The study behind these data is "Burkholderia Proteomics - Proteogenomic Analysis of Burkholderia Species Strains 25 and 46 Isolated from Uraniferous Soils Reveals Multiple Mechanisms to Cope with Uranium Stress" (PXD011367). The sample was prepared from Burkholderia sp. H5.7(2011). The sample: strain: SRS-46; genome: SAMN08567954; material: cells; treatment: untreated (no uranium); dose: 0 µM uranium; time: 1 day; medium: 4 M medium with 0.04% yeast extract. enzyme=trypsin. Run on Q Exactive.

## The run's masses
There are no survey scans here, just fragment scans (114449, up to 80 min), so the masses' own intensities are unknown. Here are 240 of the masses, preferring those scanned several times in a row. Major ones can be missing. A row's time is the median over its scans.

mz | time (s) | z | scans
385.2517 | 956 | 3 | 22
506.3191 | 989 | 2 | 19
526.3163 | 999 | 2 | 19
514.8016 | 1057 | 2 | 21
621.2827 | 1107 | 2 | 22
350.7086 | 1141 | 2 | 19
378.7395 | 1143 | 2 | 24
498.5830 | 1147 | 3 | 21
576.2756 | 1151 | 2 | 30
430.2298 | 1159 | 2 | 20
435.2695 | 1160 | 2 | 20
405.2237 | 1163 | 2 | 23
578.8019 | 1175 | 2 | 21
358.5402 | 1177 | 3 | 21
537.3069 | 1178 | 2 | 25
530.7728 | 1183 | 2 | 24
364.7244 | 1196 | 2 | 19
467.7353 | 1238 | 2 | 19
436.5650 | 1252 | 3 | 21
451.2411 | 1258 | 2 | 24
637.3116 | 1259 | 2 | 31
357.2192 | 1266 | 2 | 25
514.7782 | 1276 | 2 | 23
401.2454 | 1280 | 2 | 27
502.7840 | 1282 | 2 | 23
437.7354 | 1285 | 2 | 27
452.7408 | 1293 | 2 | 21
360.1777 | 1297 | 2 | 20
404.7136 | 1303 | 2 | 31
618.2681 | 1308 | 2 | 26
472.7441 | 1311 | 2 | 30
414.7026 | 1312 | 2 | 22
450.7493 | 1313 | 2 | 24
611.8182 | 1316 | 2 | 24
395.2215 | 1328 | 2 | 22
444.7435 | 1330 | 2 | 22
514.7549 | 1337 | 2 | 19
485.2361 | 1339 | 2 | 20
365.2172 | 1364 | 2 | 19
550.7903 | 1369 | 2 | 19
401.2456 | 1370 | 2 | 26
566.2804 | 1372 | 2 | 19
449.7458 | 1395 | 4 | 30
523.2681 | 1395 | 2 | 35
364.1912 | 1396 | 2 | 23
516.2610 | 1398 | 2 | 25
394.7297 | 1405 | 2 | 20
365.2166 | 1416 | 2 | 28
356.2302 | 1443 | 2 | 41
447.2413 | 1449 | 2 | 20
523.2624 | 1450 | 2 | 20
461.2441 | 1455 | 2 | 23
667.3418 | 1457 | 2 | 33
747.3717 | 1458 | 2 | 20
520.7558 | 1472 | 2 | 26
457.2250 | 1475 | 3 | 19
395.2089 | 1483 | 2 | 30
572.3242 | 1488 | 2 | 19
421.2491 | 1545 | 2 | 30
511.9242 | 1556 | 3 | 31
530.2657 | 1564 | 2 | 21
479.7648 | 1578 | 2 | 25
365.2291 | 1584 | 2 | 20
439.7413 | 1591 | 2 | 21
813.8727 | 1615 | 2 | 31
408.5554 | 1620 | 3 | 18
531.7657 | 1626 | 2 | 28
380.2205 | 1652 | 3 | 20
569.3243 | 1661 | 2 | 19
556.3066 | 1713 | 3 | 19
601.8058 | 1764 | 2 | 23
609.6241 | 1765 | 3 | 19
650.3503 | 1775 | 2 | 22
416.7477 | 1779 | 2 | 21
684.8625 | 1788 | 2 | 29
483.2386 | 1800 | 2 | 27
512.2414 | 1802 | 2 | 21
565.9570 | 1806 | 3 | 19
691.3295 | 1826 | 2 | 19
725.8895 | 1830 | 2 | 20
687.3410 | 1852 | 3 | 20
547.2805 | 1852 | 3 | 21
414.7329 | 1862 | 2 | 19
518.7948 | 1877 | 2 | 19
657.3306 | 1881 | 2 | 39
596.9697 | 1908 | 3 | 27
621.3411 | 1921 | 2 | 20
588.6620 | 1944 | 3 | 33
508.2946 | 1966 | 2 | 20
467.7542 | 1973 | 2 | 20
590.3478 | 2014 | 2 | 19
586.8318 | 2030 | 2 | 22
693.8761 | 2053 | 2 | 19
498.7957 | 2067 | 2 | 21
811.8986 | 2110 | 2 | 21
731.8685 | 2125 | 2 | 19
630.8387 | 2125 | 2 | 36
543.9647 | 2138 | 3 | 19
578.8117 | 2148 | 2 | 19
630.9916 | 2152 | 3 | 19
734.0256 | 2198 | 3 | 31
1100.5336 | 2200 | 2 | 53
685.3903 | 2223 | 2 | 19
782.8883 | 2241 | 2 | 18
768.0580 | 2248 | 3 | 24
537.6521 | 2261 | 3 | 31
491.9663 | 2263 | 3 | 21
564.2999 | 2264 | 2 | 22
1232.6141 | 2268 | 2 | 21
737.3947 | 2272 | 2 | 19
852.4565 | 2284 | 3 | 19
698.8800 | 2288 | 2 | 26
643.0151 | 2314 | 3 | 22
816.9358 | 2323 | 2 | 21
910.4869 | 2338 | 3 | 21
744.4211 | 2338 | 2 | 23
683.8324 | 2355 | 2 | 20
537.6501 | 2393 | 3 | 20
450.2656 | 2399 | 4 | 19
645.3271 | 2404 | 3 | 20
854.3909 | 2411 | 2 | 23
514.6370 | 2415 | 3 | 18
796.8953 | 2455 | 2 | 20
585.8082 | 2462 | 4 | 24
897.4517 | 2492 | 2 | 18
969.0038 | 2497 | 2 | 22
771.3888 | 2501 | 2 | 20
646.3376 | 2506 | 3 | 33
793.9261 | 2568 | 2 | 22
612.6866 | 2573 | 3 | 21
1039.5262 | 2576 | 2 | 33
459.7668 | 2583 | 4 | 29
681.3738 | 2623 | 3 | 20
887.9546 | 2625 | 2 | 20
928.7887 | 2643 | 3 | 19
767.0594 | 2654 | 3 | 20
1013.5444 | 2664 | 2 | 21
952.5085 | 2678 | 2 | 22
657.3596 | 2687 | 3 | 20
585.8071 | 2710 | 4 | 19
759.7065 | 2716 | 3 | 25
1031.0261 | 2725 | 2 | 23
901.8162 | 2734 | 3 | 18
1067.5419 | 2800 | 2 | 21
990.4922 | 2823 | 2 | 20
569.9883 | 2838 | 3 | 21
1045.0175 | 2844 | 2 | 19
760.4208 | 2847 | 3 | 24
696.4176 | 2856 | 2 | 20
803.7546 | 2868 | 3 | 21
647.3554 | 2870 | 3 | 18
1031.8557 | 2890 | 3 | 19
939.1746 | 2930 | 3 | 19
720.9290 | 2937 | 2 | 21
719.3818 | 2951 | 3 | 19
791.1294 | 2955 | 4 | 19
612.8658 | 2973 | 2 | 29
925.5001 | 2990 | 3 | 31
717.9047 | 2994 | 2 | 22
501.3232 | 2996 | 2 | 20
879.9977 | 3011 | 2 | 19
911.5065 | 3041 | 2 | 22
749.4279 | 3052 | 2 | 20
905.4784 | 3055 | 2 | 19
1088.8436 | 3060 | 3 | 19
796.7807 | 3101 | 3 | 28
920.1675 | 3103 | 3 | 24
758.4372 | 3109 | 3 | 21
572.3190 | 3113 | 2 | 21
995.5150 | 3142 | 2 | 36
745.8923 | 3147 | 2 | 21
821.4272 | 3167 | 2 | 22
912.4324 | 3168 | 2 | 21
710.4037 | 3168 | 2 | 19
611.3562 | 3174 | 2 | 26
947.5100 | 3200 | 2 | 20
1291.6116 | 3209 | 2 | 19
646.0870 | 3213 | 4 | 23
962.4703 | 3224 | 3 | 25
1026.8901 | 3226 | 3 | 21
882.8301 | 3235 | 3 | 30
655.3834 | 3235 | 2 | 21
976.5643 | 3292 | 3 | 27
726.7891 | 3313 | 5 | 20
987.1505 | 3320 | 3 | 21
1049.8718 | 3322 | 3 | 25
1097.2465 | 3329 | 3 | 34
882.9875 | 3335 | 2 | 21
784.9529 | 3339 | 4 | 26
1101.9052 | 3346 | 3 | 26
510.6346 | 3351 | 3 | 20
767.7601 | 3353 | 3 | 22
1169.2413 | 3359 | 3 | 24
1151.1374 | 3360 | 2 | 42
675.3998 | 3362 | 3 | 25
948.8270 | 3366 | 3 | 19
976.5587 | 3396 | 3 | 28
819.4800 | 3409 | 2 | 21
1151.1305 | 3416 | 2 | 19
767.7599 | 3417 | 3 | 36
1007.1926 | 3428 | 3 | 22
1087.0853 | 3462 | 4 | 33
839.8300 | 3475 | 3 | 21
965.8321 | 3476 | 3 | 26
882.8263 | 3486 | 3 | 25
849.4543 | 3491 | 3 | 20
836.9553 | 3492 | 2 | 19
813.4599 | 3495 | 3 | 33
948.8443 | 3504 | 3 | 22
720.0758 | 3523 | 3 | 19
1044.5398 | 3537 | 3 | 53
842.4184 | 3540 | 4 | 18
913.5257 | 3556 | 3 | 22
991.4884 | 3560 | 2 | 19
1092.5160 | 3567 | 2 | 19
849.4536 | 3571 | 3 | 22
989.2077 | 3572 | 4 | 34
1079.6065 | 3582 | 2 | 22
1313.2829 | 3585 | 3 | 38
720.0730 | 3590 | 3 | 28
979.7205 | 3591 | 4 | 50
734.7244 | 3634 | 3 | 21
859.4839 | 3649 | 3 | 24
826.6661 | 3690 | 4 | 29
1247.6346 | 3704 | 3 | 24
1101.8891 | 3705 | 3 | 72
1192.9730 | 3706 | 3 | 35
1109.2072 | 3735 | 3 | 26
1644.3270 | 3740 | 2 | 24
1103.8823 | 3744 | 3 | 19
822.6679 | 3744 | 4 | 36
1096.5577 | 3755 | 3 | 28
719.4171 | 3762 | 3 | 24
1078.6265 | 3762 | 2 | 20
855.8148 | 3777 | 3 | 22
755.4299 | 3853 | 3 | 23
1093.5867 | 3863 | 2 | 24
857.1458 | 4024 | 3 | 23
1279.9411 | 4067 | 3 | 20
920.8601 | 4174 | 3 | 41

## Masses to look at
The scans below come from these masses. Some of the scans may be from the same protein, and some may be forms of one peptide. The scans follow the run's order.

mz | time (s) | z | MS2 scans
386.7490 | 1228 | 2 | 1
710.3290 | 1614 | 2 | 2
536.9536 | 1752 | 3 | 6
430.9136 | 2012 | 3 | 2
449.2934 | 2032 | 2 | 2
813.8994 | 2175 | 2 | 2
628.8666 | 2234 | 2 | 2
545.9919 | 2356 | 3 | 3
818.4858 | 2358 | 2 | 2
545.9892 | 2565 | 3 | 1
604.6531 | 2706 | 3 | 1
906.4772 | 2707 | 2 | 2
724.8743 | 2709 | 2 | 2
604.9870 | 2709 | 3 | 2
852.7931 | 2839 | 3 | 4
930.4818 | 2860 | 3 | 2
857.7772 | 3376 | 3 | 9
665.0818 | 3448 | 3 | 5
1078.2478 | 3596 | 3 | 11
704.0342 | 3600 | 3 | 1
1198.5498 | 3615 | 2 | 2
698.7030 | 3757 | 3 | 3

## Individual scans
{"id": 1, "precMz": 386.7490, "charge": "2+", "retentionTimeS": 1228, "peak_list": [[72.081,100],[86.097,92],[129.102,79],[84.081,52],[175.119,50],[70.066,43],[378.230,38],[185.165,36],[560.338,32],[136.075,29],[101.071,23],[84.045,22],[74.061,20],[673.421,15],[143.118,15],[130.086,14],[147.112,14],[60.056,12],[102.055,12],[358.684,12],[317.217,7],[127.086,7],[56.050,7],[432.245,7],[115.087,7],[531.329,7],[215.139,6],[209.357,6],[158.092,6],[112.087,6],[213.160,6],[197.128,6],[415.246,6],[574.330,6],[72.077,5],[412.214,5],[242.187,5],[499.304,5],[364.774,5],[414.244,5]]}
Matched peaks: none made
Putative peptide: unassigned

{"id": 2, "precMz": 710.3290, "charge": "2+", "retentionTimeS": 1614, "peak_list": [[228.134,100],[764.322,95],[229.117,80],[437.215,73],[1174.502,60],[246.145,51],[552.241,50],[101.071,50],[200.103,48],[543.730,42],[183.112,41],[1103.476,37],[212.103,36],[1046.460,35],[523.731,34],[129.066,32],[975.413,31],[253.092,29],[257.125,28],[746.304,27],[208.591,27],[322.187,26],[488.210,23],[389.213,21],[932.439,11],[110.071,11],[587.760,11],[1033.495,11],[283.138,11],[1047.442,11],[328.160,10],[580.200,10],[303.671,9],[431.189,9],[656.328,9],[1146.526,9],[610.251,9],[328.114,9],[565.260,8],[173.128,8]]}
Matched peaks: 101.07 (Q immonium) | 110.07 (H immonium) | 129.07 (internal-AG) | 200.10 (internal-AQ) | 212.10 (internal-PN) | 228.13 (y2-H2O) | 229.12 (y2-NH3) | 246.15 (y2) | 253.09 (internal-HD) | 257.13 (internal-GAQ) | 283.14 (internal-PNA) | 322.19 (b3) | 328.11 (internal-DPD) | 328.16 (internal-AGAQ) | 431.19 (b8 2+) | 437.22 (b4) | 488.21 (b9 2+) | 523.73 (b10 2+) | 543.73 (b11-NH3 2+) | 552.24 (b11 2+) | 587.76 (b12 2+) | 656.33 (y7) | 746.30 (b7-H2O) | 764.32 (b7) | 975.41 (b9) | 1046.46 (b10) | 1103.48 (b11) | 1174.50 (b12)
Putative peptide: LAHDPDDPNAGAQV [99%]

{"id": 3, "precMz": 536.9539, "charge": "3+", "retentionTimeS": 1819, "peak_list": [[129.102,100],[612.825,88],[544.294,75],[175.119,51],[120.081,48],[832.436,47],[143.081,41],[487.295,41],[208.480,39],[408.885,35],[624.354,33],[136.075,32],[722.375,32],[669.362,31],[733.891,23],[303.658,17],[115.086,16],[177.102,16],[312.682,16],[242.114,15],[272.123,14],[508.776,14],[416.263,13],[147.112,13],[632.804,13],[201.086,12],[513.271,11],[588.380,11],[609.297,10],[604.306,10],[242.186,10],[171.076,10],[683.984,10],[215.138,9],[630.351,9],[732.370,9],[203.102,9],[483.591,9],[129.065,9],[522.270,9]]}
Matched peaks: none made
Putative peptide: unassigned

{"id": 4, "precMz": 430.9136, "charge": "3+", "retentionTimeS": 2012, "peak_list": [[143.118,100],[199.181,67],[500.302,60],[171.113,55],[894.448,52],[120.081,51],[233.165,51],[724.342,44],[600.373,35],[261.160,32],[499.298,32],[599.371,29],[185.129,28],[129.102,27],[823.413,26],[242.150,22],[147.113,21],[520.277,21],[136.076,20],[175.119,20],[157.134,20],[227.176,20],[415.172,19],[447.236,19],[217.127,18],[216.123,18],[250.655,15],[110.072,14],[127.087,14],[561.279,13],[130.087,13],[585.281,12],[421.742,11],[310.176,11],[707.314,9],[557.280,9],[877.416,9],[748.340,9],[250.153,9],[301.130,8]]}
Matched peaks: 110.07 (H immonium) | 129.10 (y1-H2O) | 130.09 (y1-NH3) | 136.08 (Y immonium) | 147.11 (y1) | 199.18 (a2) | 227.18 (b2) | 242.15 (internal-AVA) | 310.18 (y2) | 415.17 (internal-YNH) | 447.24 (y3) | 561.28 (y4) | 707.31 (y5-NH3) | 724.34 (y5) | 823.41 (y6) | 877.42 (y7-NH3) | 894.45 (y7)
Putative peptide: ILAVAVYNHYK [99%]

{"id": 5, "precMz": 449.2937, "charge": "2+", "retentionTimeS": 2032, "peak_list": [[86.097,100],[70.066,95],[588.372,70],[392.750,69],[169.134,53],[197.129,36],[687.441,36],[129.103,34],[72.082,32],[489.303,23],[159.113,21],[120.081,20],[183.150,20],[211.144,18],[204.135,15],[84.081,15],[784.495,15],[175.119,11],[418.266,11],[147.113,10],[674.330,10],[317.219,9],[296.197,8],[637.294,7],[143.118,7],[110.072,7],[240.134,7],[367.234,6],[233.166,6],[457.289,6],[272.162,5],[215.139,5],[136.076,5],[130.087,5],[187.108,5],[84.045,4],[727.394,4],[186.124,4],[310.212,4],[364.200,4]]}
Matched peaks: 70.07 (P immonium) | 72.08 (V immonium) | 84.08 (K-NH3 immonium) | 86.10 (L/I immonium) | 129.10 (y1-H2O) | 130.09 (y1-NH3) | 147.11 (y1) | 169.13 (internal-PV-CO) | 183.15 (a2) | 186.12 (y2-H2O) | 187.11 (y2-NH3) | 197.13 (internal-PV) | 204.14 (y2) | 211.14 (b2) | 215.14 (internal-TL) | 272.16 (internal-VAT) | 296.20 (internal-PVV) | 310.21 (b3) | 317.22 (y3) | 367.23 (internal-PVVA) | 392.75 (y8 2+) | 418.27 (y4) | 489.30 (y5) | 588.37 (y6) | 687.44 (y7) | 784.50 (y8)
Putative peptide: LPVVATLGK [99%]

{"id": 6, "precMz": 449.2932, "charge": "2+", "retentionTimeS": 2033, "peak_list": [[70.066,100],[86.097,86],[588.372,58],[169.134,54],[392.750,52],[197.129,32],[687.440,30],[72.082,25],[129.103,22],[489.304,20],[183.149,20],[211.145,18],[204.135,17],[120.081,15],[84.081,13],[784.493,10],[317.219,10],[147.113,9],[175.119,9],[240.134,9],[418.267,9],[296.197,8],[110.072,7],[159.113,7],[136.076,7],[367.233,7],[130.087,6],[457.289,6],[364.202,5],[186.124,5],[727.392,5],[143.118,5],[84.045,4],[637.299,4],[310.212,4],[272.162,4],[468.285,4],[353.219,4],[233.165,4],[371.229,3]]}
The same precursor as scan 5 and at about the same time. The peaks in common include scan 5's y2, y3, y4, y5, y6, y7, y8 and y8 2+.
Matched peaks: 70.07 (P immonium) | 72.08 (V immonium) | 84.08 (K-NH3 immonium) | 86.10 (L/I immonium) | 129.10 (y1-H2O) | 130.09 (y1-NH3) | 147.11 (y1) | 169.13 (internal-PV-CO) | 183.15 (a2) | 186.12 (y2-H2O) | 197.13 (internal-PV) | 204.14 (y2) | 211.15 (b2) | 272.16 (internal-VAT) | 296.20 (internal-PVV) | 310.21 (b3) | 317.22 (y3) | 367.23 (internal-PVVA) | 371.23 (internal-VVAT) | 392.75 (y8 2+) | 418.27 (y4) | 468.29 (internal-PVVAT) | 489.30 (y5) | 588.37 (y6) | 687.44 (y7) | 784.49 (y8)
Putative peptide: LPVVATLGK [99%]

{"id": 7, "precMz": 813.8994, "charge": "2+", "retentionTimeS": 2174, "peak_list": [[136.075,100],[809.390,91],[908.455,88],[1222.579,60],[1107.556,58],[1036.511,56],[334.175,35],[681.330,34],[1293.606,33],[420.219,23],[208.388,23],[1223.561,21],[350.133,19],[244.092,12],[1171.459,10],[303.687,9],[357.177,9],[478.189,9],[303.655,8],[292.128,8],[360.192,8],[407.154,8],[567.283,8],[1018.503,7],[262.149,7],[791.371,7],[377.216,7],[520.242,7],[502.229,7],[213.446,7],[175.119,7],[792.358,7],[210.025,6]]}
Matched peaks: 136.08 (Y immonium) | 175.12 (y1) | 262.15 (y2) | 292.13 (internal-GYA) | 334.18 (b3) | 350.13 (internal-YAD) | 407.15 (internal-GYAD) | 420.22 (y4) | 502.23 (b5-H2O) | 520.24 (b5) | 567.28 (y5) | 681.33 (y6) | 791.37 (y7-H2O) | 792.36 (y7-NH3) | 809.39 (y7) | 908.46 (y8) | 1018.50 (y9-H2O) | 1036.51 (y9) | 1107.56 (y10) | 1222.58 (y11) | 1293.61 (y12)
Putative peptide: LGYADAQVQNFGTSR [99%]

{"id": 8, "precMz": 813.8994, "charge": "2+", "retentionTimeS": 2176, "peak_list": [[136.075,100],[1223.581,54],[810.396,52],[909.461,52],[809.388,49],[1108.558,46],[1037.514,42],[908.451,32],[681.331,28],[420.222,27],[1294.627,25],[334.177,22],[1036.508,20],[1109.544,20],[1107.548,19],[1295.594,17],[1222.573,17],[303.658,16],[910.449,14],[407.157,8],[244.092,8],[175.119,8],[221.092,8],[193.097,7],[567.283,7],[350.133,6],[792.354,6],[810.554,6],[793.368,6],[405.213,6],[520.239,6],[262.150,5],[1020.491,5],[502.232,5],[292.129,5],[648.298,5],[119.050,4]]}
Same precursor as scan 7 and at about the same time. The peaks in common include scan 7's y4, y5, y6, y7, y8, y9, y10 and y11.
Matched peaks: 136.08 (Y immonium) | 175.12 (y1) | 193.10 (internal-GY-CO) | 221.09 (internal-GY) | 262.15 (y2) | 292.13 (internal-GYA) | 334.18 (b3) | 350.13 (internal-YAD) | 405.21 (b4) | 407.16 (internal-GYAD) | 420.22 (y4) | 502.23 (b5-H2O) | 520.24 (b5) | 567.28 (y5) | 681.33 (y6) | 792.35 (y7-NH3) | 809.39 (y7) | 908.45 (y8) | 1036.51 (y9) | 1107.55 (y10) | 1222.57 (y11)
Putative peptide: LGYADAQVQNFGTSR [99%]

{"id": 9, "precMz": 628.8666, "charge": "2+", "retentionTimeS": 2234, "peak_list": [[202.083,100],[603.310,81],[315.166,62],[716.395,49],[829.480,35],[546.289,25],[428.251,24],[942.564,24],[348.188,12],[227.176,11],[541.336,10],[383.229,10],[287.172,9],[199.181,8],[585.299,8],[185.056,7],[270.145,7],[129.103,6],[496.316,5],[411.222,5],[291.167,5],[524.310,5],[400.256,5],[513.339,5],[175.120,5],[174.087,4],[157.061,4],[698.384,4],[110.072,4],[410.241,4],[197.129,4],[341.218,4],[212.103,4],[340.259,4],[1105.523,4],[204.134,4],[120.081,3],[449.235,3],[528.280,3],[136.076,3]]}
Matched peaks: 129.10 (y1-H2O) | 174.09 (a2) | 185.06 (b2-NH3) | 199.18 (internal-IL-CO) | 202.08 (b2) | 204.13 (y2) | 227.18 (internal-IL) | 287.17 (a3) | 291.17 (y3) | 315.17 (b3) | 340.26 (internal-ILL) | 341.22 (internal-NIL) | 348.19 (y4) | 400.26 (a4) | 410.24 (b4-H2O) | 411.22 (b4-NH3) | 428.25 (b4) | 449.24 (y5) | 513.34 (a5) | 524.31 (b5-NH3) | 528.28 (y6-H2O) | 541.34 (b5) | 546.29 (y6) | 585.30 (y7-H2O) | 603.31 (y7) | 698.38 (y8-H2O) | 716.40 (y8) | 829.48 (y9) | 942.56 (y10)
Putative peptide: SNILLIGPTGSGK [99%]

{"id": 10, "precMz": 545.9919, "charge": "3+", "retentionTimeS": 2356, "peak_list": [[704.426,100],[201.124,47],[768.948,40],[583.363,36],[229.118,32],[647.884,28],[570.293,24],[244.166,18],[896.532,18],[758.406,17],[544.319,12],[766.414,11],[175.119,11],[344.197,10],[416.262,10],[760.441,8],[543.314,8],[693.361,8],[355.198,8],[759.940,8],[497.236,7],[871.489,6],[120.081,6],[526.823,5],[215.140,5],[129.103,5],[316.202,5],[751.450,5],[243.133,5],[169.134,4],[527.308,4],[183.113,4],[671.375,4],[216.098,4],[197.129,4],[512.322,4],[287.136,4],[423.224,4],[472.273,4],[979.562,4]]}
Matched peaks: 175.12 (y1) | 201.12 (a2) | 215.14 (internal-EL-CO) | 229.12 (b2) | 243.13 (internal-EL) | 416.26 (y4) | 512.32 (internal-LEIR) | 526.82 (y10 2+) | 544.32 (y5) | 583.36 (y11 2+) | 647.88 (y12 2+) | 704.43 (y13 2+) | 759.94 (y14-H2O 2+) | 760.44 (y14-NH3 2+) | 768.95 (y14 2+) | 896.53 (y9) | 979.56 (b9)
Putative peptide: VELEIRPAALQAVAR [99%]

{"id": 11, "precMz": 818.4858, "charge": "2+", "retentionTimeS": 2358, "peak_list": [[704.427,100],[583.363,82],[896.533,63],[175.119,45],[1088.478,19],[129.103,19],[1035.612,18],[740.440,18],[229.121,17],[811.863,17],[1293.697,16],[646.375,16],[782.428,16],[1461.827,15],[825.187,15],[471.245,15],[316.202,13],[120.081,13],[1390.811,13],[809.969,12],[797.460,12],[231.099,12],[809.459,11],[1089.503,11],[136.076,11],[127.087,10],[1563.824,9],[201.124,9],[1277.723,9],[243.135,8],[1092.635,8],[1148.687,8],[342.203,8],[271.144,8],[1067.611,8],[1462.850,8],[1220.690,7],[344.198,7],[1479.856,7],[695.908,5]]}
Same neutral mass as scan 10, at another charge and at about the same time. The peaks in common include that scan's b2, y1, y9, y11 2+ and y13 2+.
Matched peaks: 175.12 (y1) | 201.12 (a2) | 229.12 (b2) | 243.14 (internal-EL) | 342.20 (b3) | 471.25 (b4) | 583.36 (y11 2+) | 646.38 (b12 2+) | 695.91 (b13 2+) | 704.43 (y13 2+) | 740.44 (b6) | 809.97 (p-NH3 2+) | 896.53 (y9) | 1035.61 (y10-NH3) | 1092.64 (b10) | 1148.69 (y11-NH3) | 1220.69 (b11) | 1277.72 (y12-NH3) | 1390.81 (b13) | 1461.83 (b14)
Putative peptide: VELEIRPAALQAVAR [99%]

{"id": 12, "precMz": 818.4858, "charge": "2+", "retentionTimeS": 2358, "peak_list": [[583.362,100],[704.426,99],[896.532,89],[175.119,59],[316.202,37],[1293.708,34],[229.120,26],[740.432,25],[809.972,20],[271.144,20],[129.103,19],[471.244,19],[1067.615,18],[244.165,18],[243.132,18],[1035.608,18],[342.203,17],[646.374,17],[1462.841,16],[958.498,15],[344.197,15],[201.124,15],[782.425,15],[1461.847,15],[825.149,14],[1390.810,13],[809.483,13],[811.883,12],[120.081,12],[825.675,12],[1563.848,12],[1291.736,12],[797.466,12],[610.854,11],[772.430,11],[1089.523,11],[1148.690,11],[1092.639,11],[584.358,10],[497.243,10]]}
Same precursor as scan 11 and at about the same time. The peaks in common include scan 11's b10, b12 2+, b13, b14, y1, y9, y11 2+ and y13 2+.
Matched peaks: 175.12 (y1) | 201.12 (a2) | 229.12 (b2) | 243.13 (internal-EL) | 342.20 (b3) | 471.24 (b4) | 583.36 (y11 2+) | 610.85 (b11 2+) | 646.37 (b12 2+) | 704.43 (y13 2+) | 740.43 (b6) | 809.48 (p-H2O 2+) | 809.97 (p-NH3 2+) | 896.53 (y9) | 1035.61 (y10-NH3) | 1092.64 (b10) | 1148.69 (y11-NH3) | 1291.74 (b12) | 1390.81 (b13) | 1461.85 (b14) | 1462.84 (b14 M+1)
Putative peptide: VELEIRPAALQAVAR [99%]

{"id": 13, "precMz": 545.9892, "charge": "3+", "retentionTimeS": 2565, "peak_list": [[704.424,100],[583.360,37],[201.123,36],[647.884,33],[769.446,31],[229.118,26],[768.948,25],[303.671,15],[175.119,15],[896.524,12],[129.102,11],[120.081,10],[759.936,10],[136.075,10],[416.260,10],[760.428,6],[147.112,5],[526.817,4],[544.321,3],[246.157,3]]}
Same precursor as scan 10, but 3 min later. Shared peaks include scan 10's y4, y5, y9, y10 2+, y11 2+, y12 2+, y13 2+ and y14 2+.
Matched peaks: 175.12 (y1) | 201.12 (a2) | 229.12 (b2) | 246.16 (y2) | 416.26 (y4) | 526.82 (y10 2+) | 544.32 (y5) | 583.36 (y11 2+) | 647.88 (y12 2+) | 704.42 (y13 2+) | 759.94 (y14-H2O 2+) | 760.43 (y14-NH3 2+) | 768.95 (y14 2+) | 769.45 (y14 2+ M+1) | 896.52 (y9)
Putative peptide: VELEIRPAALQAVAR [99%]

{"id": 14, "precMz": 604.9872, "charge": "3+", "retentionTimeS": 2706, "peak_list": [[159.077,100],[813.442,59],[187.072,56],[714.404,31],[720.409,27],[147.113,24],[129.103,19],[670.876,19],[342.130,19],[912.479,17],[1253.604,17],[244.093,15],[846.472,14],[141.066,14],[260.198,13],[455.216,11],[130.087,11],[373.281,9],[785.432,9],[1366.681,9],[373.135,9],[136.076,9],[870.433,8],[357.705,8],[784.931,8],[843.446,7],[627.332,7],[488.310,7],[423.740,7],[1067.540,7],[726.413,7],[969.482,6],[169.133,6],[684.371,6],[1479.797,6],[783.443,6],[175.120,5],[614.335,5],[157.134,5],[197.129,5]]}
Matched peaks: 129.10 (y1-H2O) | 130.09 (y1-NH3) | 147.11 (y1) | 159.08 (a2) | 187.07 (b2) | 244.09 (b3) | 260.20 (y2) | 342.13 (internal-PED) | 357.71 (y6 2+) | 373.14 (b4) | 373.28 (y3) | 455.22 (internal-EVEP) | 488.31 (y4) | 614.34 (y10 2+) | 670.88 (y11 2+) | 714.40 (y6) | 720.41 (y12 2+) | 784.93 (y13 2+) | 785.43 (y13 2+ M+1) | 813.44 (y14 2+) | 843.45 (y7) | 870.43 (b8)
Putative peptide: DAGEVLREVEPEDLIK via the M+1 peak [99%]

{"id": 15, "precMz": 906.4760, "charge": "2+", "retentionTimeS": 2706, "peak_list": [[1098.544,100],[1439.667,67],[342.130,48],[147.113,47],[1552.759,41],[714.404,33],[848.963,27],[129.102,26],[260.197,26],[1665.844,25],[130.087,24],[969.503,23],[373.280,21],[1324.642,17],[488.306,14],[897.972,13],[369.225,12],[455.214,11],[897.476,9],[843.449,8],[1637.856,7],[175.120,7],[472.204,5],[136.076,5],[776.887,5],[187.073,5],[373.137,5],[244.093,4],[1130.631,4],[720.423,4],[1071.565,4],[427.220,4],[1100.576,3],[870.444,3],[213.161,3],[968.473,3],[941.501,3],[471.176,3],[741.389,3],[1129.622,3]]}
Matched peaks: 129.10 (y1-H2O) | 130.09 (y1-NH3) | 147.11 (y1) | 187.07 (b2) | 213.16 (internal-VL) | 244.09 (b3) | 260.20 (y2) | 342.13 (internal-PED) | 373.14 (b4) | 373.28 (y3) | 455.21 (internal-EVEP) | 471.18 (internal-EPED) | 472.20 (b5) | 488.31 (y4) | 714.40 (y6) | 741.39 (b7) | 776.89 (b14 2+) | 843.45 (y7) | 848.96 (y15 2+) | 870.44 (b8) | 897.48 (p-H2O 2+) | 897.97 (p-NH3 2+) | 969.50 (b9) | 1071.57 (y9) | 1098.54 (b10) | 1324.64 (b12) | 1439.67 (b13) | 1552.76 (b14) | 1665.84 (b15)
Putative peptide: DAGEVLREVEPEDLIK [99%]

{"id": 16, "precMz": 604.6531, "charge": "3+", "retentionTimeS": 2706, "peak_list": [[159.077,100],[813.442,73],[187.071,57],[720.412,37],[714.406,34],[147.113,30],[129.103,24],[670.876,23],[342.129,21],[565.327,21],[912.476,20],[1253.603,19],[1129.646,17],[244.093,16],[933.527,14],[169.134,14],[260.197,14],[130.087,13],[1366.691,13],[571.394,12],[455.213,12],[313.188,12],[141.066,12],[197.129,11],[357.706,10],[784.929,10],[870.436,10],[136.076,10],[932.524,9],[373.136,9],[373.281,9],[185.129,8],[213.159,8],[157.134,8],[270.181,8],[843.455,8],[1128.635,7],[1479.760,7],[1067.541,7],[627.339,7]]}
The same neutral mass as scan 15, at another charge and at about the same time. The peaks in common include that scan's b3, b4, b8, y1, y2, y3, y6 and y7.
Matched peaks: 129.10 (y1-H2O) | 130.09 (y1-NH3) | 147.11 (y1) | 159.08 (a2) | 187.07 (b2) | 213.16 (internal-VL) | 244.09 (b3) | 260.20 (y2) | 342.13 (internal-PED) | 357.71 (y6 2+) | 373.14 (b4) | 373.28 (y3) | 455.21 (internal-EVEP) | 670.88 (y11 2+) | 714.41 (y6) | 720.41 (y12 2+) | 784.93 (y13 2+) | 813.44 (y14 2+) | 843.46 (y7) | 870.44 (b8)
Putative peptide: DAGEVLREVEPEDLIK [99%]

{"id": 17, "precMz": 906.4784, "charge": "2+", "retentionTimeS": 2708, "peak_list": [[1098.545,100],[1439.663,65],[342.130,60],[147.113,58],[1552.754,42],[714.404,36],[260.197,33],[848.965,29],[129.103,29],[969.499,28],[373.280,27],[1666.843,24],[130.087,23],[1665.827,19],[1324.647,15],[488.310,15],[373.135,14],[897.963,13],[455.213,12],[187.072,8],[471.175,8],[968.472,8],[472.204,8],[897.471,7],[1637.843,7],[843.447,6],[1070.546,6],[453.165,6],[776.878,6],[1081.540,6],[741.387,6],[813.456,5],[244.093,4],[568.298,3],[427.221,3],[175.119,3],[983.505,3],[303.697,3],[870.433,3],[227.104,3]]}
The same neutral mass as scan 16, in a different charge state and at about the same time. The peaks in common include scan 16's b3, b4, b8, y1, y2, y3, y6 and y7.
Matched peaks: 129.10 (y1-H2O) | 130.09 (y1-NH3) | 147.11 (y1) | 187.07 (b2) | 227.10 (internal-EP) | 244.09 (b3) | 260.20 (y2) | 342.13 (internal-PED) | 373.14 (b4) | 373.28 (y3) | 455.21 (internal-EVEP) | 471.18 (internal-EPED) | 472.20 (b5) | 488.31 (y4) | 568.30 (internal-PEDLI) | 714.40 (y6) | 741.39 (b7) | 776.88 (b14 2+) | 843.45 (y7) | 848.97 (y15 2+) | 870.43 (b8) | 897.47 (p-H2O 2+) | 897.96 (p-NH3 2+) | 969.50 (b9) | 1070.55 (a10) | 1098.55 (b10) | 1324.65 (b12) | 1439.66 (b13) | 1552.75 (b14) | 1637.84 (a15) | 1665.83 (b15) | 1666.84 (b15 M+1)
Putative peptide: DAGEVLREVEPEDLIK [99%]

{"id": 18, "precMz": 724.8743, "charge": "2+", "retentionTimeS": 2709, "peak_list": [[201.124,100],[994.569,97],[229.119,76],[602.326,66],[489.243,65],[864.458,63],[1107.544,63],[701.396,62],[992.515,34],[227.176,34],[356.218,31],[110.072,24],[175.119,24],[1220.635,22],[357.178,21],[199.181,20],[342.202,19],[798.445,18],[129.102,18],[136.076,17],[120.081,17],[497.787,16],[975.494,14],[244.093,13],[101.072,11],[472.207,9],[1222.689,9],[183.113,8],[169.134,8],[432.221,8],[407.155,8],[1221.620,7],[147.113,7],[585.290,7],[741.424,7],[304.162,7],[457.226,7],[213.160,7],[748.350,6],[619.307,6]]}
Matched peaks: 101.07 (Q immonium) | 136.08 (Y immonium) | 175.12 (y1) | 199.18 (internal-IL-CO) | 201.12 (a2) | 213.16 (internal-VI) | 227.18 (internal-IL) | 229.12 (b2) | 244.09 (internal-DQ) | 304.16 (y2) | 342.20 (b3) | 357.18 (internal-LDQ) | 407.16 (internal-DQY) | 432.22 (y3) | 457.23 (b4) | 489.24 (y4) | 585.29 (b5) | 602.33 (y5) | 701.40 (y6) | 748.35 (b6) | 864.46 (y7) | 975.49 (y8-NH3) | 992.52 (y8) | 1107.54 (y9) | 1220.64 (y10)
Putative peptide: DILDQYVIGQER [99%]

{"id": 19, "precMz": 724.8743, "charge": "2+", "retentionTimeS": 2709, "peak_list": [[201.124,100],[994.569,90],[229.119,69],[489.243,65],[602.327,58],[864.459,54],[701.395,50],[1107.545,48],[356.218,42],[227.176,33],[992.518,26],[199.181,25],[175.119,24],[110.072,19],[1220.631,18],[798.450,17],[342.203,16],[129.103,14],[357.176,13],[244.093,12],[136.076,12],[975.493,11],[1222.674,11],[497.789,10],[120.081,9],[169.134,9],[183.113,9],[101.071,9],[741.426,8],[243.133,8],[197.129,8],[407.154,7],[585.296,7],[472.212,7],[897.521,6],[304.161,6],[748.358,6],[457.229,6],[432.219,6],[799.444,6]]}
The same precursor as scan 18 and at about the same time. The peaks in common include that scan's y3, y4, y5, y6, y7, y8, y9 and y10.
Matched peaks: 101.07 (Q immonium) | 136.08 (Y immonium) | 175.12 (y1) | 199.18 (internal-IL-CO) | 201.12 (a2) | 227.18 (internal-IL) | 229.12 (b2) | 244.09 (internal-DQ) | 304.16 (y2) | 342.20 (b3) | 357.18 (internal-LDQ) | 407.15 (internal-DQY) | 432.22 (y3) | 457.23 (b4) | 472.21 (y4-NH3) | 489.24 (y4) | 602.33 (y5) | 701.40 (y6) | 748.36 (b6) | 864.46 (y7) | 975.49 (y8-NH3) | 992.52 (y8) | 1107.55 (y9) | 1220.63 (y10)
Putative peptide: DILDQYVIGQER [99%]

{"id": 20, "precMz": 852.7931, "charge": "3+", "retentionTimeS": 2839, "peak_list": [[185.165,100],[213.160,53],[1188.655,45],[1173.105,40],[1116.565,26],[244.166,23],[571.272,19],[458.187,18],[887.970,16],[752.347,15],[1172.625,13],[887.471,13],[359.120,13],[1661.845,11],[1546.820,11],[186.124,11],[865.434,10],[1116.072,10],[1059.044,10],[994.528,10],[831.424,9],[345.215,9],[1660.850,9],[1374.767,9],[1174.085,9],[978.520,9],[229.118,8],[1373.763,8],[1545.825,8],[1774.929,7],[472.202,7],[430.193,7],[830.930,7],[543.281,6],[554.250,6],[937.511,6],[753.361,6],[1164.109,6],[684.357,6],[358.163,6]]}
Matched peaks: 185.17 (a2) | 186.12 (internal-GK) | 213.16 (b2) | 229.12 (internal-ID) | 244.17 (y2) | 345.22 (y3) | 358.16 (internal-IDE) | 359.12 (internal-DEN) | 458.19 (internal-DENV) | 571.27 (y5-H2O) | 684.36 (b6) | 752.35 (y6) | 830.93 (y15 2+) | 831.42 (y15 2+ M+1) | 865.43 (y7) | 887.47 (y16 2+) | 887.97 (y16 2+ M+1) | 978.52 (y8) | 1116.07 (y20 2+) | 1116.57 (y20 2+ M+1) | 1188.66 (y10) | 1373.76 (y12) | 1374.77 (y12 M+1) | 1545.83 (y14) | 1546.82 (y14 M+1) | 1660.85 (y15) | 1661.85 (y15 M+1)
Putative peptide: VIIDENVIDGDGKPLLIYEDTPK [99%]

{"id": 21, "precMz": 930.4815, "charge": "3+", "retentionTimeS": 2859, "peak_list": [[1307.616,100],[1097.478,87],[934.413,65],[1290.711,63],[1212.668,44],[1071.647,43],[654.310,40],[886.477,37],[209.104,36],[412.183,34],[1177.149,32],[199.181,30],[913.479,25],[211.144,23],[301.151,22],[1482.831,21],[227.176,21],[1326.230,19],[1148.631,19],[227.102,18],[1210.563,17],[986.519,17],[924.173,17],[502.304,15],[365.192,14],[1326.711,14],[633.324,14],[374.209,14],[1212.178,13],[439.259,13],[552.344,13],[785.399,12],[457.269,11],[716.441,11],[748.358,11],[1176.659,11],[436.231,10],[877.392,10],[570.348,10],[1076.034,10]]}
Matched peaks: 199.18 (a2) | 211.14 (internal-LP) | 227.18 (b2) | 374.21 (internal-PYL) | 412.18 (internal-PE[Carbamidomethyl]GA) | 439.26 (b4-H2O) | 457.27 (b4) | 502.30 (internal-IKPY) | 552.34 (b5-H2O) | 570.35 (b5) | 633.32 (y5) | 654.31 (y11 2+) | 877.39 (y7) | 934.41 (y8) | 1071.65 (b9) | 1097.48 (y9) | 1210.56 (y10) | 1307.62 (y11) | 1482.83 (b13)
Putative peptide: LLETIKPYLPE[Carbamidomethyl]GAPIYGEDELTDR [35%] or something unlisted [65%]

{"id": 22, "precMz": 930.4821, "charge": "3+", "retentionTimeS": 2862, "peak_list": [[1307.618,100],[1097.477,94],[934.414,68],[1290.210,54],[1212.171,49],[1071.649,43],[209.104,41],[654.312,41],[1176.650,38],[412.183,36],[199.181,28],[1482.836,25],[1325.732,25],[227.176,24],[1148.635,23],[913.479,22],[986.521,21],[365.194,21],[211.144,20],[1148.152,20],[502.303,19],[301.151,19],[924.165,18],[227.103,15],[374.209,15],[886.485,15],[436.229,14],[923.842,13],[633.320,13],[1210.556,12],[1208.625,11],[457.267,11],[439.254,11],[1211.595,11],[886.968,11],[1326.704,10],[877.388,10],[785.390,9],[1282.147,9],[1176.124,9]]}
Matched peaks: 199.18 (a2) | 211.14 (internal-LP) | 227.18 (b2) | 374.21 (internal-PYL) | 412.18 (internal-PE[Carbamidomethyl]GA) | 439.25 (b4-H2O) | 457.27 (b4) | 502.30 (internal-IKPY) | 633.32 (y5) | 654.31 (y11 2+) | 877.39 (y7) | 934.41 (y8) | 1071.65 (b9) | 1097.48 (y9) | 1210.56 (y10) | 1282.15 (y22 2+) | 1307.62 (y11) | 1482.84 (b13)
Putative peptide: LLETIKPYLPE[Carbamidomethyl]GAPIYGEDELTDR [35%] or something unlisted [65%]

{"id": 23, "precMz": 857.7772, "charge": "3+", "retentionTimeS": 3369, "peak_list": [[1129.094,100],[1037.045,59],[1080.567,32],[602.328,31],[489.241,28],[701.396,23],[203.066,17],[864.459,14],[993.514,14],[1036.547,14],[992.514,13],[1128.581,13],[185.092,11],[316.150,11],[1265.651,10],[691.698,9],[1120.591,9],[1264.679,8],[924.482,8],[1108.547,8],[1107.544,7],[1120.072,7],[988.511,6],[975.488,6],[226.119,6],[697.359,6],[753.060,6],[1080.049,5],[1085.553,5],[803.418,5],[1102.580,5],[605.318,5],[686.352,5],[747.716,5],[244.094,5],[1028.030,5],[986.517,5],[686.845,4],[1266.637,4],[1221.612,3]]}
Compared with scan 18, the neutral mass is about 1122.58 Da heavier. Shared peaks include that scan's y4, y5, y6, y7, y8 and y9.
Matched peaks: 203.07 (b2) | 316.15 (b3) | 489.24 (y4) | 602.33 (y5) | 701.40 (y6) | 864.46 (y7) | 975.49 (y8-NH3) | 992.51 (y8) | 993.51 (y8 M+1) | 1028.03 (y17-NH3 2+) | 1036.55 (y17 2+) | 1080.05 (y18 2+) | 1107.54 (y9) | 1108.55 (y9 M+1) | 1120.07 (y19-NH3 2+) | 1128.58 (y19 2+)
Putative peptide: SDLPSPQEIRDILDQYVIGQER [90%]

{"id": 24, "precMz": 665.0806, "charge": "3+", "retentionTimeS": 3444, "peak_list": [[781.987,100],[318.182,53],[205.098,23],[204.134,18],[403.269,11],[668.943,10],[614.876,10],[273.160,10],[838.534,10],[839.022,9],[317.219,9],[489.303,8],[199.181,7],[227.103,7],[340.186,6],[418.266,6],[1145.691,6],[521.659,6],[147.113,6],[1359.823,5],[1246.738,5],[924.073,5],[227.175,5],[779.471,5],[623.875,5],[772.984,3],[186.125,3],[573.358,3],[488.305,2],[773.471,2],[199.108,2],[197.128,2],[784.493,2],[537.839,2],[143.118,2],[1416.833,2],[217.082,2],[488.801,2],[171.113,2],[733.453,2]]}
Relative to scan 5, the neutral mass is about 1095.65 Da heavier. The peaks in common include that scan's y1, y2, y3, y4, y5 and y8.
Matched peaks: 143.12 (internal-GL-CO) | 147.11 (y1) | 171.11 (internal-GL) | 186.13 (y2-H2O) | 197.13 (internal-PV) | 199.11 (internal-PE-CO) | 199.18 (internal-LI-CO) | 204.13 (y2) | 205.10 (b2) | 227.10 (internal-PE) | 227.18 (internal-LI) | 317.22 (y3) | 318.18 (b3) | 340.19 (internal-IPE) | 418.27 (y4) | 489.30 (y5) | 668.94 (y13 2+) | 733.45 (y14 2+) | 772.98 (y15-H2O 2+) | 773.47 (y15-NH3 2+) | 781.99 (y15 2+) | 784.49 (y8) | 838.53 (y16 2+)
Putative peptide: FGLIPELIGRLPVVATLGK [99%]

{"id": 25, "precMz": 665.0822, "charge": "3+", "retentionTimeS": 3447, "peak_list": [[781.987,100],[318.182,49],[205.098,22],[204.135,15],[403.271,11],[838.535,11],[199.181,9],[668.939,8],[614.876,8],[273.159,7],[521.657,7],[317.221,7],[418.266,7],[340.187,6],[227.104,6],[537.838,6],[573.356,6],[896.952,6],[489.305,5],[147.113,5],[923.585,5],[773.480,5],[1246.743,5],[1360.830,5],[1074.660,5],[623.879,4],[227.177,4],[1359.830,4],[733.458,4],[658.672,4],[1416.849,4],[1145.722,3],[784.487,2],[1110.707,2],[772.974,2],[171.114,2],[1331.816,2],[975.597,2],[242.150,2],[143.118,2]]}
Same precursor as scan 24 and at about the same time. The peaks in common include that scan's y3, y4, y5, y8, y13 2+, y14 2+, y15 2+ and y16 2+.
Matched peaks: 143.12 (internal-GL-CO) | 147.11 (y1) | 171.11 (internal-GL) | 199.18 (internal-LI-CO) | 204.14 (y2) | 205.10 (b2) | 227.10 (internal-PE) | 227.18 (internal-LI) | 317.22 (y3) | 318.18 (b3) | 340.19 (internal-IPE) | 418.27 (y4) | 489.31 (y5) | 668.94 (y13 2+) | 733.46 (y14 2+) | 772.97 (y15-H2O 2+) | 773.48 (y15-NH3 2+) | 781.99 (y15 2+) | 784.49 (y8) | 838.54 (y16 2+) | 923.59 (y18 2+) | 1110.71 (y11)
Putative peptide: FGLIPELIGRLPVVATLGK [99%]

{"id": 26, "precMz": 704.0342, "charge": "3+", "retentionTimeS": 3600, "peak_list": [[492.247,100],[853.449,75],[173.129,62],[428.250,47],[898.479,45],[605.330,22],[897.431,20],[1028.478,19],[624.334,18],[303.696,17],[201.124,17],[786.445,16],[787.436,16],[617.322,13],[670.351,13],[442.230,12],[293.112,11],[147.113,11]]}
Matched peaks: 147.11 (y1) | 173.13 (a2) | 201.12 (b2) | 293.11 (internal-YE) | 428.25 (y4-CH4SO) | 442.23 (internal-IEQA) | 492.25 (y4) | 605.33 (y5) | 624.33 (b6-H2O) | 897.43 (y7) | 1028.48 (y8)
Putative peptide: SIIEQALLDVMYELPTM[Oxidation]K [90%]

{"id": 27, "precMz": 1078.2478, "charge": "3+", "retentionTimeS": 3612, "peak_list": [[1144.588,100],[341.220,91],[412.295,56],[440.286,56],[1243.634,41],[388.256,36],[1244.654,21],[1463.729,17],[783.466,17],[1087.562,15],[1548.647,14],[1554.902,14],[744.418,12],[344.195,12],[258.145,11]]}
Matched peaks: 258.15 (y2-NH3) | 341.22 (b3) | 344.20 (internal-VPF) | 388.26 (y3) | 412.30 (a4) | 440.29 (b4) | 744.42 (y6) | 783.47 (b7) | 1087.56 (y9) | 1144.59 (y10) | 1243.63 (y11) | 1463.73 (y13)
Putative peptide: LLNVPFVIADATTLTEAGYVGEDVENIIQK [90%]

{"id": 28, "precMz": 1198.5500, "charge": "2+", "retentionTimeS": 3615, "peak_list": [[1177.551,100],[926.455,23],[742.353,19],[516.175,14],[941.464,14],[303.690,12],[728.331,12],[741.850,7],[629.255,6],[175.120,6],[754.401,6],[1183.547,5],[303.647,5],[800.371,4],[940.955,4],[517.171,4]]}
Matched peaks: none made
Putative peptide: unknown

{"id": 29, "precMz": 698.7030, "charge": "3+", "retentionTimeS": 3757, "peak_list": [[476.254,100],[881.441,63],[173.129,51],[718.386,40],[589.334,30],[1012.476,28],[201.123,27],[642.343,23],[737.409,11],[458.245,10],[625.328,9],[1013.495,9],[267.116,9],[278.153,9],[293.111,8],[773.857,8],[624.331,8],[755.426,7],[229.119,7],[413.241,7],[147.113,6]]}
Against scan 26, the neutral mass is about 15.99 Da lighter. Shared peaks include scan 26's b2 and y1. Shifted by that mass: scan 26's y4 to 476.25, y5 to 589.33, y7 to 881.44, y8 to 1012.48.
Matched peaks: 147.11 (y1) | 173.13 (a2) | 201.12 (b2) | 229.12 (internal-LD) | 278.15 (y2) | 293.11 (internal-YE) | 413.24 (internal-ALLD) | 458.25 (y4-H2O) | 476.25 (y4) | 589.33 (y5) | 624.33 (b6-H2O) | 625.33 (b6-NH3) | 642.34 (b6) | 718.39 (y6) | 737.41 (b7-H2O) | 755.43 (b7) | 881.44 (y7) | 1012.48 (y8)
Putative peptide: SIIEQALLDVMYELPTMK [99%]

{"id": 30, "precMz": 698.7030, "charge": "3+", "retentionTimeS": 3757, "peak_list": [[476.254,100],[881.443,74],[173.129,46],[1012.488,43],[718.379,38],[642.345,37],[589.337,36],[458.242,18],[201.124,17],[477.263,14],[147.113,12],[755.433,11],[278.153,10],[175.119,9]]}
The same precursor as scan 29 and at about the same time. The peaks in common include that scan's b7, y1, y2, y4, y5, y6, y7 and y8.
Matched peaks: 147.11 (y1) | 173.13 (a2) | 201.12 (b2) | 278.15 (y2) | 458.24 (y4-H2O) | 476.25 (y4) | 589.34 (y5) | 642.35 (b6) | 718.38 (y6) | 755.43 (b7) | 881.44 (y7) | 1012.49 (y8)
Putative peptide: SIIEQALLDVMYELPTMK [99%]

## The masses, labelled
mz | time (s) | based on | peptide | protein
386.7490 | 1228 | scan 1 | no label | -
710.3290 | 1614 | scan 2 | LAHDPDDPNAGAQV | secF
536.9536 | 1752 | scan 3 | no label | -
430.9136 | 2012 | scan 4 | ILAVAVYNHYK | clpX
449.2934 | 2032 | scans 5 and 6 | LPVVATLGK | clpX
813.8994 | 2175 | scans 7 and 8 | LGYADAQVQNFGTSR | secF
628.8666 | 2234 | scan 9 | SNILLIGPTGSGK | clpX
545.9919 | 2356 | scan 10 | VELEIRPAALQAVAR | clpX
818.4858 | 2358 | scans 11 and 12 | VELEIRPAALQAVAR | clpX
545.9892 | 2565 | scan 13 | VELEIRPAALQAVAR | clpX
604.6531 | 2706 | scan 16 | DAGEVLREVEPEDLIK | clpX
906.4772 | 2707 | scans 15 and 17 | DAGEVLREVEPEDLIK | clpX
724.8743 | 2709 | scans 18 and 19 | DILDQYVIGQER | clpX
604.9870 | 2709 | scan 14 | DAGEVLREVEPEDLIK via the M+1 peak | clpX
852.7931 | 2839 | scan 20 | VIIDENVIDGDGKPLLIYEDTPK | clpX
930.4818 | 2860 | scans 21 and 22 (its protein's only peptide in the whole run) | LLETIKPYLPE[Carbamidomethyl]GAPIYGEDELTDR (only a guess) | era, if the peptide is right (rests on one peptide)
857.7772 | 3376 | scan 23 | SDLPSPQEIRDILDQYVIGQER | clpX
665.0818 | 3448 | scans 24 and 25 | FGLIPELIGRLPVVATLGK | clpX
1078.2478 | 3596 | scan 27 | LLNVPFVIADATTLTEAGYVGEDVENIIQK | clpX
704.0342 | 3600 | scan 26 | SIIEQALLDVMYELPTM[Oxidation]K | clpX
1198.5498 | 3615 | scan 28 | no label | -
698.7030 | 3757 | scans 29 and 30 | SIIEQALLDVMYELPTMK | clpX

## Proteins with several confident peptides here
- Scans 2, 7 and 8: 2 peptides of Protein-export membrane protein SecF (secF, A0AAU8UTZ2, Burkholderia ubonensis). These scans cover residues 71-85 and 303-316 of its 316 residues.
- Scans 4, 5, 6, 9, 10, 11, 12, 13, 14, 15, 16, 17, 18, 19, 20, 23, 24, 25, 26, 27, 29 and 30: 11 peptides of ATP-dependent Clp protease ATP-binding subunit ClpX (clpX, A0A105J894, Burkholderia ubonensis). These scans cover residues 64-85, 89-99, 115-127, 137-166, 282-316, 346-360, 374-391 and 396-418 of its 423 residues.